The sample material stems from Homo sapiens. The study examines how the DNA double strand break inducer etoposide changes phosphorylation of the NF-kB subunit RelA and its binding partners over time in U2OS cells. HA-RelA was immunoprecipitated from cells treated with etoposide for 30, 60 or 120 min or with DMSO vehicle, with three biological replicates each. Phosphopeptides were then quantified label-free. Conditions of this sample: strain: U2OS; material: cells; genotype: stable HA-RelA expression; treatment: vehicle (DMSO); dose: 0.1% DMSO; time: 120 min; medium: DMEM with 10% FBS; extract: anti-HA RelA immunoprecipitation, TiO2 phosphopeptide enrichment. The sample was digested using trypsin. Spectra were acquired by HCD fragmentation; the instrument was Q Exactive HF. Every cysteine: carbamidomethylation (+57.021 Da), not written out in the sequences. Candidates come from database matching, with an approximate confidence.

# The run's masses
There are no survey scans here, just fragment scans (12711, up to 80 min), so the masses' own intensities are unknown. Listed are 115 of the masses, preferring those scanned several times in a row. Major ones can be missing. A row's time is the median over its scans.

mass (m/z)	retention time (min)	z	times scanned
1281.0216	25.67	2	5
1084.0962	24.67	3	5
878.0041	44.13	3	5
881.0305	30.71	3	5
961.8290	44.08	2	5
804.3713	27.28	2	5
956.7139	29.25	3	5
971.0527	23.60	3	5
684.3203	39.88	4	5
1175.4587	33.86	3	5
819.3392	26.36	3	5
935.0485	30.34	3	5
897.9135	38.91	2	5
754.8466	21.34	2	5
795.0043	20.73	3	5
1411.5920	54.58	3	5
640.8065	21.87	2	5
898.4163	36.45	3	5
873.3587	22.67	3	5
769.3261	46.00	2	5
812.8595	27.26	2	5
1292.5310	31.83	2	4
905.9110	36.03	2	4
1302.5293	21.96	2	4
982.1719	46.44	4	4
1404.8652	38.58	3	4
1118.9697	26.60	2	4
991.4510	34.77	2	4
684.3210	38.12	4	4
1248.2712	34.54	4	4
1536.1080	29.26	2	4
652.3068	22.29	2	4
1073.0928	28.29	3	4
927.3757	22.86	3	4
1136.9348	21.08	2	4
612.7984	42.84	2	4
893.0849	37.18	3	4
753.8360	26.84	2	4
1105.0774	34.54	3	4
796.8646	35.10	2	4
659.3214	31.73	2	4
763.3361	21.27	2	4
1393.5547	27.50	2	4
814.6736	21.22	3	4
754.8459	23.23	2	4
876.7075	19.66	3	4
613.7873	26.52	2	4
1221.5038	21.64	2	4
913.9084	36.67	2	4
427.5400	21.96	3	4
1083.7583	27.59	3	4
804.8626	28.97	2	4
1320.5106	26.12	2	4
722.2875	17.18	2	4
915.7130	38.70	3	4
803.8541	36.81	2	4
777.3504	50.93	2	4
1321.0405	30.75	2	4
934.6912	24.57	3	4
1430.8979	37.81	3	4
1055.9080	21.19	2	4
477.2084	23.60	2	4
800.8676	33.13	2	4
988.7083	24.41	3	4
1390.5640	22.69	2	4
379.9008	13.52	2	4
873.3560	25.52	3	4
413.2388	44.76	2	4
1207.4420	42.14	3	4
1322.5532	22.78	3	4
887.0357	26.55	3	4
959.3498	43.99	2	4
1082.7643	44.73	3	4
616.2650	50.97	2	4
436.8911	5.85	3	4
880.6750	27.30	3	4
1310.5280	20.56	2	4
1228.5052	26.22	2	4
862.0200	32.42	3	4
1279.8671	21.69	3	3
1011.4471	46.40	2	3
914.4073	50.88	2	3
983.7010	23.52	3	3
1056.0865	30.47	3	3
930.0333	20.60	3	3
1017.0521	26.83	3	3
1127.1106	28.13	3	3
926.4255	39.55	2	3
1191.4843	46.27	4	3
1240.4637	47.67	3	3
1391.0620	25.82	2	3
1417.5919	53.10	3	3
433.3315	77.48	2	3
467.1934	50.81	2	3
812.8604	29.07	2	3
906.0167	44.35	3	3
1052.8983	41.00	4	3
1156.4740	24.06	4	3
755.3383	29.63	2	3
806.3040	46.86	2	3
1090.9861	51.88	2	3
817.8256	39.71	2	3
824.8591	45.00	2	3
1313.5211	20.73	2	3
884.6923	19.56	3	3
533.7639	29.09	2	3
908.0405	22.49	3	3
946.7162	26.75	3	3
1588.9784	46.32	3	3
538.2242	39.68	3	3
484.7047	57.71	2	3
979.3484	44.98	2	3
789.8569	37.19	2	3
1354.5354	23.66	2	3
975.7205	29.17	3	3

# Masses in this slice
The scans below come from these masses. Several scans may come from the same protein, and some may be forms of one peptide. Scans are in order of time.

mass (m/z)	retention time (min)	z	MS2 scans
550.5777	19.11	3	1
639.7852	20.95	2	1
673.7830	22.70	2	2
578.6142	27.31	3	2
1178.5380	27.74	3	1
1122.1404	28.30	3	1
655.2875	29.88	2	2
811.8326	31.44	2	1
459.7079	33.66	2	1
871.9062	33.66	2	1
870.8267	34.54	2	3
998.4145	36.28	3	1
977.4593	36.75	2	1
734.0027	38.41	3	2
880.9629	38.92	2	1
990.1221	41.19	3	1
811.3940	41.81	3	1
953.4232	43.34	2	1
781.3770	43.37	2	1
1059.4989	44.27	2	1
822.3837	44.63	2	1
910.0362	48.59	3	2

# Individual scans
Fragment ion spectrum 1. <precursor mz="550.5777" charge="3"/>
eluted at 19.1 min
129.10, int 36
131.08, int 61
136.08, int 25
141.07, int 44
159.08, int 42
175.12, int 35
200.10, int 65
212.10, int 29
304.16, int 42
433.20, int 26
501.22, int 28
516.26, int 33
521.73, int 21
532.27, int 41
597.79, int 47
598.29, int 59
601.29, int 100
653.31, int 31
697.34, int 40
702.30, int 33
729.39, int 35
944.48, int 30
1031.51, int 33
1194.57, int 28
Call: GTAQYSSQKS[Phospho]VEER
Est. probability: 0.99
Fragment ions: 601.29 is y5-H3PO4, 200.10 is int. AQ, 131.08 is a2, 598.29 is y10-H3PO4^2 M+1, 597.79 is y10-H3PO4^2, 141.07 is b2-H2O, 159.08 is b2, 304.16 is y2, 532.27 is y4, 697.34 is y12-H3PO4^2, 175.12 is y1, 729.39 is y6-H3PO4, 1031.51 is y9-H3PO4, 702.30 is y11-NH3^2, 516.26 is y9-H3PO4^2, 944.48 is y8-H3PO4, 212.10 is b3-H2O, 1194.57 is y10-H3PO4, 433.20 is y3, 136.08 is immonium Y, 521.73 is y8^2

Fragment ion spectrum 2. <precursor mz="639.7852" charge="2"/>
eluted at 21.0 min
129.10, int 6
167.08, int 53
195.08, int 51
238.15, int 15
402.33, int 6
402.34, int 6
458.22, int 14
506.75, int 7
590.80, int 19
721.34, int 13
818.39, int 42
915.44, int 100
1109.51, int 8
Call: VS[Phospho]PPPPSDTSSK
Est. probability: 0.90
Fragment ions: 915.44 is y9, 818.39 is y8, 590.80 is p-H3PO4^2, 458.22 is y9^2, 721.34 is y7, 506.75 is y10^2, 129.10 is y1-H2O

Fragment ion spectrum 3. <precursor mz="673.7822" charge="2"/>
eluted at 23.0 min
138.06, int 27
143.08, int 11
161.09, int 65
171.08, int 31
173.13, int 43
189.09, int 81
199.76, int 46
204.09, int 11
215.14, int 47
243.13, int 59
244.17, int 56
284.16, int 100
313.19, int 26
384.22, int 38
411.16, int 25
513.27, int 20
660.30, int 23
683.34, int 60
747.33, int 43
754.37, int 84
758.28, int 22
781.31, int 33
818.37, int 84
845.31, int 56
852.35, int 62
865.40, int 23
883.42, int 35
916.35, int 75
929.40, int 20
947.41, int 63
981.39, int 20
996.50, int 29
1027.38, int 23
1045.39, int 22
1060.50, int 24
Call: TSLEASM[Oxidation]EAS[Phospho]PK
Est. probability: 0.99
Fragment ions: 284.16 is b3-H2O, 818.37 is y8-H3PO4, 189.09 is b2, 916.35 is y8, 161.09 is a2, 947.41 is y9-H3PO4, 852.35 is y8-CH4SO, 243.13 is int. LE, 244.17 is y2, 845.31 is y7, 215.14 is int. LE-CO, 747.33 is y7-H3PO4, 384.22 is y4-H3PO4, 781.31 is y7-CH4SO, 171.08 is b2-H2O, 313.19 is y3-H3PO4, 411.16 is y3, 1060.50 is y10-H3PO4, 1027.38 is y9-H2O, 660.30 is y6-H3PO4, 1045.39 is y9, 758.28 is y6, 981.39 is y9-CH4SO, 513.27 is y5-H3PO4

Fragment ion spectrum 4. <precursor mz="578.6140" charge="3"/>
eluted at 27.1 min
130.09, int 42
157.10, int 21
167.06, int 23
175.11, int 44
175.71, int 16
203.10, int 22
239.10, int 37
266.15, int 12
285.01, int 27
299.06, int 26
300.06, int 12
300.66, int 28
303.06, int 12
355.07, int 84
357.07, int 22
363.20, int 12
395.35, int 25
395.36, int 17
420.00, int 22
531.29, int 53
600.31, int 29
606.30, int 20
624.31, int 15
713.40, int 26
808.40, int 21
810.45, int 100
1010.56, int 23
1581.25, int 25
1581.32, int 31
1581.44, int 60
Call: TTSQAHSLPLS[Phospho]PASTR
Est. probability: 0.90
Fragment ions: 810.45 is y8-H3PO4, 531.29 is y5, 175.11 is a2, 600.31 is y6-H3PO4, 300.66 is y6-H3PO4^2, 713.40 is y7-H3PO4, 1010.56 is y10-H3PO4, 203.10 is b2, 808.40 is b8-H2O, 266.15 is y5^2, 363.20 is y3

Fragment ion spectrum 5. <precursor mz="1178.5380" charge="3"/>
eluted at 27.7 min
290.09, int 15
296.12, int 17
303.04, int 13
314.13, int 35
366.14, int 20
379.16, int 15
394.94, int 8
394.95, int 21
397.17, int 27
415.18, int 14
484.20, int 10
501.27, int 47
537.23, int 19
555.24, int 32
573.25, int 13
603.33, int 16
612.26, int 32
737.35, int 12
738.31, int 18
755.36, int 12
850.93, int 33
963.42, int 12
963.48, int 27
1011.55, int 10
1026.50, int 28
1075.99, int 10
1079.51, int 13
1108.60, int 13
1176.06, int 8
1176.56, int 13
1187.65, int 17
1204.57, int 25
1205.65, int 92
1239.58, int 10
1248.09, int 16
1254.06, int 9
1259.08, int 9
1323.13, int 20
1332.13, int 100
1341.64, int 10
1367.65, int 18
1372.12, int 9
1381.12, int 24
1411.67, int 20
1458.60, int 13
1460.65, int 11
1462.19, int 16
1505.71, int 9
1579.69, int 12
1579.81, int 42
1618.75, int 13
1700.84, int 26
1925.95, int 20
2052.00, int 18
Call: SLPESTSAPASGPSDGS[Phospho]PQPCTHPPGPVKEPQEK
Est. probability: 0.90
Fragment ions: 1332.13 is y26-H3PO4^2, 1205.65 is y11, 501.27 is y4, 314.13 is int. PES, 850.93 is y15^2, 1026.50 is y19-H3PO4^2, 963.48 is y17^2, 1700.84 is y15, 1204.57 is y23-H3PO4^2, 1381.12 is y26^2, 1925.95 is y17, 2052.00 is y19-H3PO4, 1367.65 is y27-H3PO4^2, 296.12 is int. PES-H2O, 1187.65 is y11-H2O, 1248.09 is y24-H3PO4^2, 603.33 is y11^2, 415.18 is int. PEST, 1176.56 is y22-H3PO4^2 M+1, 573.25 is int. PESTSA, 1108.60 is y10, 755.36 is b8-H2O, 1011.55 is y9, 484.20 is int. EPQE, 1372.12 is y26-H2O^2, 1176.06 is y22-H3PO4^2

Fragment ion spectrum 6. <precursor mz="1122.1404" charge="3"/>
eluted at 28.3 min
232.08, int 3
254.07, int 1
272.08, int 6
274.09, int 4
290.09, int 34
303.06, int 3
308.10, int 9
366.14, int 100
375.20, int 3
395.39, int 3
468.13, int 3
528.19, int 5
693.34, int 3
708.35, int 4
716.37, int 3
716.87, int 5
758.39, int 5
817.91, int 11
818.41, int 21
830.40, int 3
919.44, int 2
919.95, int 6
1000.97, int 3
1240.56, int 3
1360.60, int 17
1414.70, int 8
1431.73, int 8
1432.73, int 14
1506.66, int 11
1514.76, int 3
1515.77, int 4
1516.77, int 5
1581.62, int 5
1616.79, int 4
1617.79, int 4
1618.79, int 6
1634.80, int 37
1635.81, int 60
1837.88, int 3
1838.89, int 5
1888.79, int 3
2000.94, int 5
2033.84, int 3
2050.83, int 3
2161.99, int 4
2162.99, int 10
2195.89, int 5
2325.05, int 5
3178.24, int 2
Call: none found

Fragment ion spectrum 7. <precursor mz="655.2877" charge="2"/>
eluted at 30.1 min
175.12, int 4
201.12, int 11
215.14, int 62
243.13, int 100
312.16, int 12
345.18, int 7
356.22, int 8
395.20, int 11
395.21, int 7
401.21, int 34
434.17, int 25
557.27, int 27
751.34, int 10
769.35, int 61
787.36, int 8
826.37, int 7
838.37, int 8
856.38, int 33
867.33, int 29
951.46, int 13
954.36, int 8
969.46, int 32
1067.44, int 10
Call: LEISPDSS[Phospho]PER
Est. probability: 0.80
Runners-up: LEISPDS[Phospho]SPER (prob. 0.20)
Fragment ions, taking the likeliest candidate: 243.13 is b2, 215.14 is a2, 769.35 is y7-H3PO4, 401.21 is y3, 856.38 is y8-H3PO4, 969.46 is y9-H3PO4, 867.33 is y7, 557.27 is y5-H3PO4, 434.17 is y7^2, 201.12 is int. IS, 1067.44 is y9, 954.36 is y8, 356.22 is b3, 175.12 is y1

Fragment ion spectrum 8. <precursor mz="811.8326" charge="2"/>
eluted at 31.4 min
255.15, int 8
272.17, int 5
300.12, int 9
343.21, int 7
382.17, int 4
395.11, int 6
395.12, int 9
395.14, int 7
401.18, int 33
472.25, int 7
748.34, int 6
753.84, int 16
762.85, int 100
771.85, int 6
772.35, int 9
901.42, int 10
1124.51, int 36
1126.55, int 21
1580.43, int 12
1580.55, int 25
Call: [Acetyl]-SRDPGS[Phospho]GGWEEAPR
Est. probability: 0.90
Fragment ions: 762.85 is p-H3PO4^2, 1124.51 is y11-H3PO4, 401.18 is b3, 901.42 is y8, 255.15 is y2-NH3, 343.21 is y3, 472.25 is y4, 272.17 is y2

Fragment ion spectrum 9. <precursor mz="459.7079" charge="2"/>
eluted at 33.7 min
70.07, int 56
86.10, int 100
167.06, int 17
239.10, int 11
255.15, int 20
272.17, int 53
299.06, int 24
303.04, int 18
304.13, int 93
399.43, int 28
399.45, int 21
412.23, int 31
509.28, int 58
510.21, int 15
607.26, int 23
Call: [Gln->pyro-Glu]-QSLPAS[Phospho]PR
Est. probability: 0.90
Fragment ions: 86.10 is immonium L/I, 304.13 is y5^2, 509.28 is y5-H3PO4, 70.07 is immonium P, 272.17 is y2, 412.23 is y4-H3PO4, 607.26 is y5, 255.15 is y2-NH3, 510.21 is y4

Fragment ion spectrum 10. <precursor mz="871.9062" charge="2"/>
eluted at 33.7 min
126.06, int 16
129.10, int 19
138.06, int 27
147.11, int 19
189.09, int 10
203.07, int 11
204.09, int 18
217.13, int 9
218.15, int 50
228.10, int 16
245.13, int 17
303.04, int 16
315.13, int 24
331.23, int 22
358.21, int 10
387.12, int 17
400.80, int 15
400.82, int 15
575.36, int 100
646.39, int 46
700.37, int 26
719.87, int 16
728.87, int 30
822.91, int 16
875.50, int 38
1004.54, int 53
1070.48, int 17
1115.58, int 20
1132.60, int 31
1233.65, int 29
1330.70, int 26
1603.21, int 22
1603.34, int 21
Call: STGS[Phospho]PTQETQAPFIAK
Est. probability: 0.99
Fragment ions: 575.36 is y5, 1004.54 is y9, 218.15 is y2, 646.39 is y6, 875.50 is y8, 1132.60 is y10, 728.87 is y14-H3PO4^2, 1233.65 is y11, 1330.70 is y12, 700.37 is y13-H3PO4^2, 315.13 is b4-H3PO4, 331.23 is y3, 1115.58 is y10-NH3, 129.10 is y1-H2O, 147.11 is y1, 1070.48 is b11-H3PO4, 245.13 is int. PF, 822.91 is p-H3PO4^2, 228.10 is b3-H2O, 358.21 is int. PFI, 189.09 is b2, 217.13 is int. PF-CO

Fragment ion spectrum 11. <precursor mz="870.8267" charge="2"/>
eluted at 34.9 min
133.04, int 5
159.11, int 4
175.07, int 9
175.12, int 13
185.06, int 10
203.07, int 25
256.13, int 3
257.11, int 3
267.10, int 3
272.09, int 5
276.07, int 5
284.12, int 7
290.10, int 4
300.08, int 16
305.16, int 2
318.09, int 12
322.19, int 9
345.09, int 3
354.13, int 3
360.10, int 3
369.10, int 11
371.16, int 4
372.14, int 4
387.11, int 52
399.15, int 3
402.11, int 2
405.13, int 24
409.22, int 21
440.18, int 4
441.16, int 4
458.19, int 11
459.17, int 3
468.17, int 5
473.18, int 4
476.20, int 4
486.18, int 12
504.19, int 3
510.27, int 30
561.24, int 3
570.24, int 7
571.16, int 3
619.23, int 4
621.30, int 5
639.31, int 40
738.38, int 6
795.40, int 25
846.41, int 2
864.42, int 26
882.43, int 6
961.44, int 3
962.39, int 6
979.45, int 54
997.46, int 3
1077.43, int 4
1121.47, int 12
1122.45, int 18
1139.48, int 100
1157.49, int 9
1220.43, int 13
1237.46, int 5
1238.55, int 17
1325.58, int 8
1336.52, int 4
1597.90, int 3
Call: DSDSVCDS[Phospho]GVETSFR
Est. probability: 0.99
Fragment ions: 1139.48 is y10-H3PO4, 979.45 is y9-H3PO4, 387.11 is b4-H2O, 639.31 is y5, 510.27 is y4, 864.42 is y8-H3PO4, 203.07 is b2, 795.40 is y7, 405.13 is b4, 409.22 is y3, 1238.55 is y11-H3PO4, 300.08 is b3-H2O, 1220.43 is y10-NH3, 175.12 is y1, 486.18 is b5-H2O, 318.09 is b3, 185.06 is b2-H2O, 175.07 is a2, 322.19 is y2, 1325.58 is y12-H3PO4, 570.24 is y10-H3PO4^2, 962.39 is y8, 738.38 is y6, 133.04 is immonium C(cam), 621.30 is y5-H2O, 1237.46 is y10, 276.07 is int. CD, 1077.43 is y9, 290.10 is a3, 476.20 is a5, 619.23 is y10^2, 1336.52 is y11, 504.19 is b5, 305.16 is y2-NH3

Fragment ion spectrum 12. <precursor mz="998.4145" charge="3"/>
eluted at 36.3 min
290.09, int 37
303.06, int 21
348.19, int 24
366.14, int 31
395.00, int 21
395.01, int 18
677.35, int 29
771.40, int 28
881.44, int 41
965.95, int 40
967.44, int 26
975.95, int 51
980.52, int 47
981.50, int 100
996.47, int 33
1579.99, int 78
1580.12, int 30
Call: not identified

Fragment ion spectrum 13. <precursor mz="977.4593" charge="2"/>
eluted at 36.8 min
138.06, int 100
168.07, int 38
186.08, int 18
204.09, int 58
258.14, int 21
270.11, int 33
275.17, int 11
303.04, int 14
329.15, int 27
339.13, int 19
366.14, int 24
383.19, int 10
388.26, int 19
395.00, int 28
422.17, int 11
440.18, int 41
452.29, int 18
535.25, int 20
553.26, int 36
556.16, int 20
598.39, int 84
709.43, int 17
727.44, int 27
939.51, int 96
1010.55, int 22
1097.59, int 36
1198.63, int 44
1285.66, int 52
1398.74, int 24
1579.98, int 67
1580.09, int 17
Call: TSS[Phospho]AELSTSAPDEPLLQK
Est. probability: 0.45
Runners-up: TS[Phospho]SAELSTSAPDEPLLQK (prob. 0.35); T[Phospho]SSAELSTSAPDEPLLQK (prob. 0.15)
Fragment ions, taking the likeliest candidate: 939.51 is y8, 598.39 is y5, 1285.66 is y12, 1198.63 is y11, 1097.59 is y10, 329.15 is b4-H3PO4, 727.44 is y6, 1398.74 is y13, 1010.55 is y9, 258.14 is y2-NH3, 556.16 is b5, 388.26 is y3, 452.29 is int. PLLQ, 709.43 is y6-H2O, 275.17 is y2

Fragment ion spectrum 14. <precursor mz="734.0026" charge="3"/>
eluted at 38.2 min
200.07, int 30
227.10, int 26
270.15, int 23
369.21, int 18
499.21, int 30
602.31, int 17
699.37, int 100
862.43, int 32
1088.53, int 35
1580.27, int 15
Call: TVS[Phospho]VPSEGQFPEYPPEGATK
Est. probability: 0.65
Runners-up: T[Phospho]VSVPSEGQFPEYPPEGATK (prob. 0.15); TVSVPS[Phospho]EGQFPEYPPEGATK (prob. 0.10)
Fragment ions, taking the likeliest candidate: 699.37 is y7, 1088.53 is y10, 862.43 is y8, 499.21 is int. PSEGQ, 227.10 is int. PE, 270.15 is b3-H3PO4, 369.21 is b4-H3PO4, 602.31 is y6

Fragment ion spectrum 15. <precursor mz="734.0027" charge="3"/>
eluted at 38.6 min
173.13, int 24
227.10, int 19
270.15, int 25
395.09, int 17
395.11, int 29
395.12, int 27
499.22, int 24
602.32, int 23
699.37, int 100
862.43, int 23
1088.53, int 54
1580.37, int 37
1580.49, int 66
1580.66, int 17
Call: TVS[Phospho]VPSEGQFPEYPPEGATK
Est. probability: 0.40
Runners-up: TVSVPS[Phospho]EGQFPEYPPEGATK (prob. 0.30); T[Phospho]VSVPSEGQFPEYPPEGATK (prob. 0.20)
Fragment ions, taking the likeliest candidate: 699.37 is y7, 1088.53 is y10, 270.15 is b3-H3PO4, 499.22 is int. PSEGQ, 173.13 is a2, 602.32 is y6, 862.43 is y8, 227.10 is int. PE, 1580.66 is b14-H2O

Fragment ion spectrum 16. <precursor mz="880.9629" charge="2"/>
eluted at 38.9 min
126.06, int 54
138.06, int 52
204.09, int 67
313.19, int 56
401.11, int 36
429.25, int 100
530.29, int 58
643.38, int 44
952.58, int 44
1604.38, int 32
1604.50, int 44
Call: IAQLSES[Phospho]PVILTPNAK
Est. probability: 0.50
Runners-up: IAQLS[Phospho]ESPVILTPNAK (prob. 0.40)
Fragment ions, taking the likeliest candidate: 429.25 is y4, 530.29 is y5, 313.19 is b3, 643.38 is y6, 952.58 is y9

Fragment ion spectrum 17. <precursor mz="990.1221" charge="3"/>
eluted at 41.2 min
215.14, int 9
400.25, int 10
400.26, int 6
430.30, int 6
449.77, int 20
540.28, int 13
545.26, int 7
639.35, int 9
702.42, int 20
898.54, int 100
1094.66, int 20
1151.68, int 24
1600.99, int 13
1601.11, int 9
Call: TLENSPISSCDTS[Phospho]DTEGPVPVNSAAVLK
Est. probability: 0.20
Runners-up: TLENSPIS[Phospho]SCDTSDTEGPVPVNSAAVLK (prob. 0.20); TLENSPISS[Phospho]CDTSDTEGPVPVNSAAVLK (prob. 0.20); TLENSPISSCDT[Phospho]SDTEGPVPVNSAAVLK (prob. 0.10); anything else (prob. 0.30)
Fragment ions, taking the likeliest candidate: 898.54 is y9, 1151.68 is y12, 1094.66 is y11, 702.42 is y7, 449.77 is y9^2, 540.28 is int. PVNSAA, 215.14 is b2, 545.26 is b5, 430.30 is y4

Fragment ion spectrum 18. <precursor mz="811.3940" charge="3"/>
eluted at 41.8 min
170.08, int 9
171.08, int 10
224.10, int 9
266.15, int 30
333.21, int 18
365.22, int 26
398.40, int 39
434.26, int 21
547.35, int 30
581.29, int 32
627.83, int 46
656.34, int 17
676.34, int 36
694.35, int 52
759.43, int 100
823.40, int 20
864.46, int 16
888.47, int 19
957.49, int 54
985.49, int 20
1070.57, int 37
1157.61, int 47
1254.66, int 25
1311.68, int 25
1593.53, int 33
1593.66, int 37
Call: TDPPAVNGASLGPSIS[Phospho]EPDLTSVK
Est. probability: 0.99
Fragment ions: 759.43 is y7, 957.49 is y9-H3PO4, 1157.61 is y11-H3PO4, 627.83 is y12-H3PO4^2, 1070.57 is y10-H3PO4, 581.29 is b6, 266.15 is int. PPA, 547.35 is y5, 365.22 is int. PPAV, 1254.66 is y12-H3PO4, 1311.68 is y13-H3PO4, 434.26 is y4, 823.40 is b9, 888.47 is y8, 333.21 is y3, 656.34 is y13-H3PO4^2

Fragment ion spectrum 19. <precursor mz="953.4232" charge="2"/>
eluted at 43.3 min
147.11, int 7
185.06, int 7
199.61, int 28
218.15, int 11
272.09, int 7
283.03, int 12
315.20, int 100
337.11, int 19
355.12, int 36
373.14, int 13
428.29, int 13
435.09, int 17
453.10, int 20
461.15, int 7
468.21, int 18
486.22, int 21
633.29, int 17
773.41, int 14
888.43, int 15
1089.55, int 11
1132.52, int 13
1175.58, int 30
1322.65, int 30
Call: S[Phospho]DSTLFSTVDTDEIPAK
Est. probability: 0.80
Runners-up: SDS[Phospho]TLFSTVDTDEIPAK (prob. 0.15)
Fragment ions, taking the likeliest candidate: 315.20 is y3, 1322.65 is y12, 1175.58 is y11, 486.22 is b5-H3PO4, 453.10 is b4-H2O, 633.29 is b6-H3PO4, 888.43 is y8, 773.41 is y7, 373.14 is b4-H3PO4, 428.29 is y4, 283.03 is b2, 218.15 is y2, 272.09 is b3-H3PO4, 461.15 is int. DTDE, 147.11 is y1, 185.06 is b2-H3PO4

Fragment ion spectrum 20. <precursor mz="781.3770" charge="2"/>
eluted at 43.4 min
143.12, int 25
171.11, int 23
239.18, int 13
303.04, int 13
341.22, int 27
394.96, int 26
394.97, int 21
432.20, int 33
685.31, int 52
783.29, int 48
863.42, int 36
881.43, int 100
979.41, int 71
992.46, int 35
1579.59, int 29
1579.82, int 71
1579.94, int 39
Call: GLLGLEPVPSS[Phospho]PCR
Est. probability: 0.75
Runners-up: GLLGLEPVPS[Phospho]SPCR (prob. 0.15)
Fragment ions, taking the likeliest candidate: 881.43 is y8-H3PO4, 979.41 is y8, 685.31 is y6-H3PO4, 783.29 is y6, 432.20 is y3, 341.22 is b4, 143.12 is a2, 171.11 is b2

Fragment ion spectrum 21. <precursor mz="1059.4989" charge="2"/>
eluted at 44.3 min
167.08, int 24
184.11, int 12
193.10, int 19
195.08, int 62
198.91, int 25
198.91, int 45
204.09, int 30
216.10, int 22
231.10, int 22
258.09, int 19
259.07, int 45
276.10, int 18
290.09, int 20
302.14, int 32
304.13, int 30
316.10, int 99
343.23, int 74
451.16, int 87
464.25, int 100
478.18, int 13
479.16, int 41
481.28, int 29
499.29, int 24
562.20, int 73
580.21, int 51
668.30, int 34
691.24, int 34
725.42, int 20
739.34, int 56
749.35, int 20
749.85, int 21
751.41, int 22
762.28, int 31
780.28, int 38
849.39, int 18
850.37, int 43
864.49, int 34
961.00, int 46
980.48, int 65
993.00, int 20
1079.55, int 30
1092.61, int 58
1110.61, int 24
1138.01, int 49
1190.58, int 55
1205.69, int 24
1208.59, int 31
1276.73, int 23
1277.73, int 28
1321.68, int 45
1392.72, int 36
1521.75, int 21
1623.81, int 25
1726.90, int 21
Call: QM[Oxidation]GYTEAIEVIQAASS[Phospho]PVK
Est. probability: 0.90
Runners-up: QM[Oxidation]GYTEAIEVIQAAS[Phospho]SPVK (prob. 0.05)
Fragment ions, taking the likeliest candidate: 316.10 is b3-NH3, 343.23 is y3, 980.48 is y9, 739.34 is y7, 1190.58 is y11-H2O, 580.21 is b5-NH3, 259.07 is b2-NH3, 1321.68 is y12, 850.37 is y8-NH3, 479.16 is b4-NH3, 780.28 is b7-NH3, 1392.72 is y13, 668.30 is y6, 302.14 is int. TEA, 1208.59 is y11, 1079.55 is y10, 499.29 is y5-H3PO4, 1110.61 is y11-H3PO4, 231.10 is int. TE, 258.09 is b2-H2O, 276.10 is b2, 849.39 is y8-H2O, 478.18 is b4-H2O

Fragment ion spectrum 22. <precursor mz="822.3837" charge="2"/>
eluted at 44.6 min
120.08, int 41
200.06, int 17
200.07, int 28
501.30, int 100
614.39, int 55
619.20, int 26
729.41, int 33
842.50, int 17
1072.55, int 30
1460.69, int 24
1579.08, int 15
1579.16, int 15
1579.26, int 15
Call: LS[Phospho]SGFDDIDLPSAVK
Est. probability: 0.45
Runners-up: LSS[Phospho]GFDDIDLPSAVK (prob. 0.45)
Fragment ions, taking the likeliest candidate: 501.30 is y5, 614.39 is y6, 120.08 is immonium F, 729.41 is y7, 1072.55 is y10, 842.50 is y8

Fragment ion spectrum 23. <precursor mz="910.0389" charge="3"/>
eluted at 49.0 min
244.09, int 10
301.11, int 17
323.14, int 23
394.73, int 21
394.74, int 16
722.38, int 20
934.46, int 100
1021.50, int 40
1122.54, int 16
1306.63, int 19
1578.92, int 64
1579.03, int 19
Call: [Gln->pyro-Glu]-QPNEGS[Phospho]SSQEEEGPSTSPDAESLFR
Est. probability: 0.30
Runners-up: [Gln->pyro-Glu]-QPNEGSSS[Phospho]QEEEGPSTSPDAESLFR (prob. 0.30); [Gln->pyro-Glu]-QPNEGSS[Phospho]SQEEEGPSTSPDAESLFR (prob. 0.30)
Fragment ions, taking the likeliest candidate: 934.46 is y8, 1021.50 is y9, 323.14 is b3, 722.38 is y6, 1306.63 is y12, 301.11 is int. NEG, 1122.54 is y10, 244.09 is int. NE

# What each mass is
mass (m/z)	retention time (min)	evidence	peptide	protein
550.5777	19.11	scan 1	GTAQYSSQKS[Phospho]VEER	PKP2
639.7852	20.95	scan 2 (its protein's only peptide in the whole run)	VS[Phospho]PPPPSDTSSK	SNAI2 (rests on one peptide)
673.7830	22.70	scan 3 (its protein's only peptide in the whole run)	TSLEASM[Oxidation]EAS[Phospho]PK	MAP7D3 (rests on one peptide)
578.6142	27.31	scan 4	TTSQAHSLPLS[Phospho]PASTR	NFKB1
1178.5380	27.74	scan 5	SLPESTSAPASGPSDGS[Phospho]PQPCTHPPGPVKEPQEK	NFKBIE
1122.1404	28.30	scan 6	not assigned	-
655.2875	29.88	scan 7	LEISPDSS[Phospho]PER (site uncertain)	PKP2
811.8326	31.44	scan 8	[Acetyl]-SRDPGS[Phospho]GGWEEAPR	TNIP2
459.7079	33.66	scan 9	[Gln->pyro-Glu]-QSLPAS[Phospho]PR	MAP7D1
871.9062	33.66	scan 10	STGS[Phospho]PTQETQAPFIAK	ZNF185
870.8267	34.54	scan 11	DSDSVCDS[Phospho]GVETSFR	NFKB1
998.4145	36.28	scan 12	not assigned	-
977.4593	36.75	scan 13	TSS[Phospho]AELSTSAPDEPLLQK (site uncertain)	PRKD1
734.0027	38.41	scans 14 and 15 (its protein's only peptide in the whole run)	TVS[Phospho]VPSEGQFPEYPPEGATK (site uncertain)	RASAL2 (rests on one peptide)
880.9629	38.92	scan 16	IAQLSES[Phospho]PVILTPNAK (site uncertain)	ARHGAP11A
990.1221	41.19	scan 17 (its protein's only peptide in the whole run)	TLENSPISSCDTS[Phospho]DTEGPVPVNSAAVLK (only a guess)	AFAP1, if the peptide is right (rests on one peptide)
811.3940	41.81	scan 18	TDPPAVNGASLGPSIS[Phospho]EPDLTSVK	PTPN14
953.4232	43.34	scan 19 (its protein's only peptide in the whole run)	S[Phospho]DSTLFSTVDTDEIPAK (site uncertain)	SENP2 (rests on one peptide)
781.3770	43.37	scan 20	GLLGLEPVPSS[Phospho]PCR (site uncertain)	KLF11
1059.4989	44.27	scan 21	QM[Oxidation]GYTEAIEVIQAASS[Phospho]PVK (site uncertain)	NFKB1
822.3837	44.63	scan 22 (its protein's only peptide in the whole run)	LS[Phospho]SGFDDIDLPSAVK (site uncertain)	PKP3 (rests on one peptide)
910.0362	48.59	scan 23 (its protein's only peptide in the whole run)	[Gln->pyro-Glu]-QPNEGS[Phospho]SSQEEEGPSTSPDAESLFR (site uncertain)	MAGEA4 (rests on one peptide)

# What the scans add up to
- Scans 1 and 7: 2 peptides of Plakophilin-2 (PKP2, Q99959). These scans cover residues 126-139 and 148-158 of its 881 residues.
- Scans 4, 11 and 21: 3 peptides of Nuclear factor NF-kappa-B p105 subunit (NFKB1, P19838). These scans cover residues 878-912 and 920-934 of its 968 residues.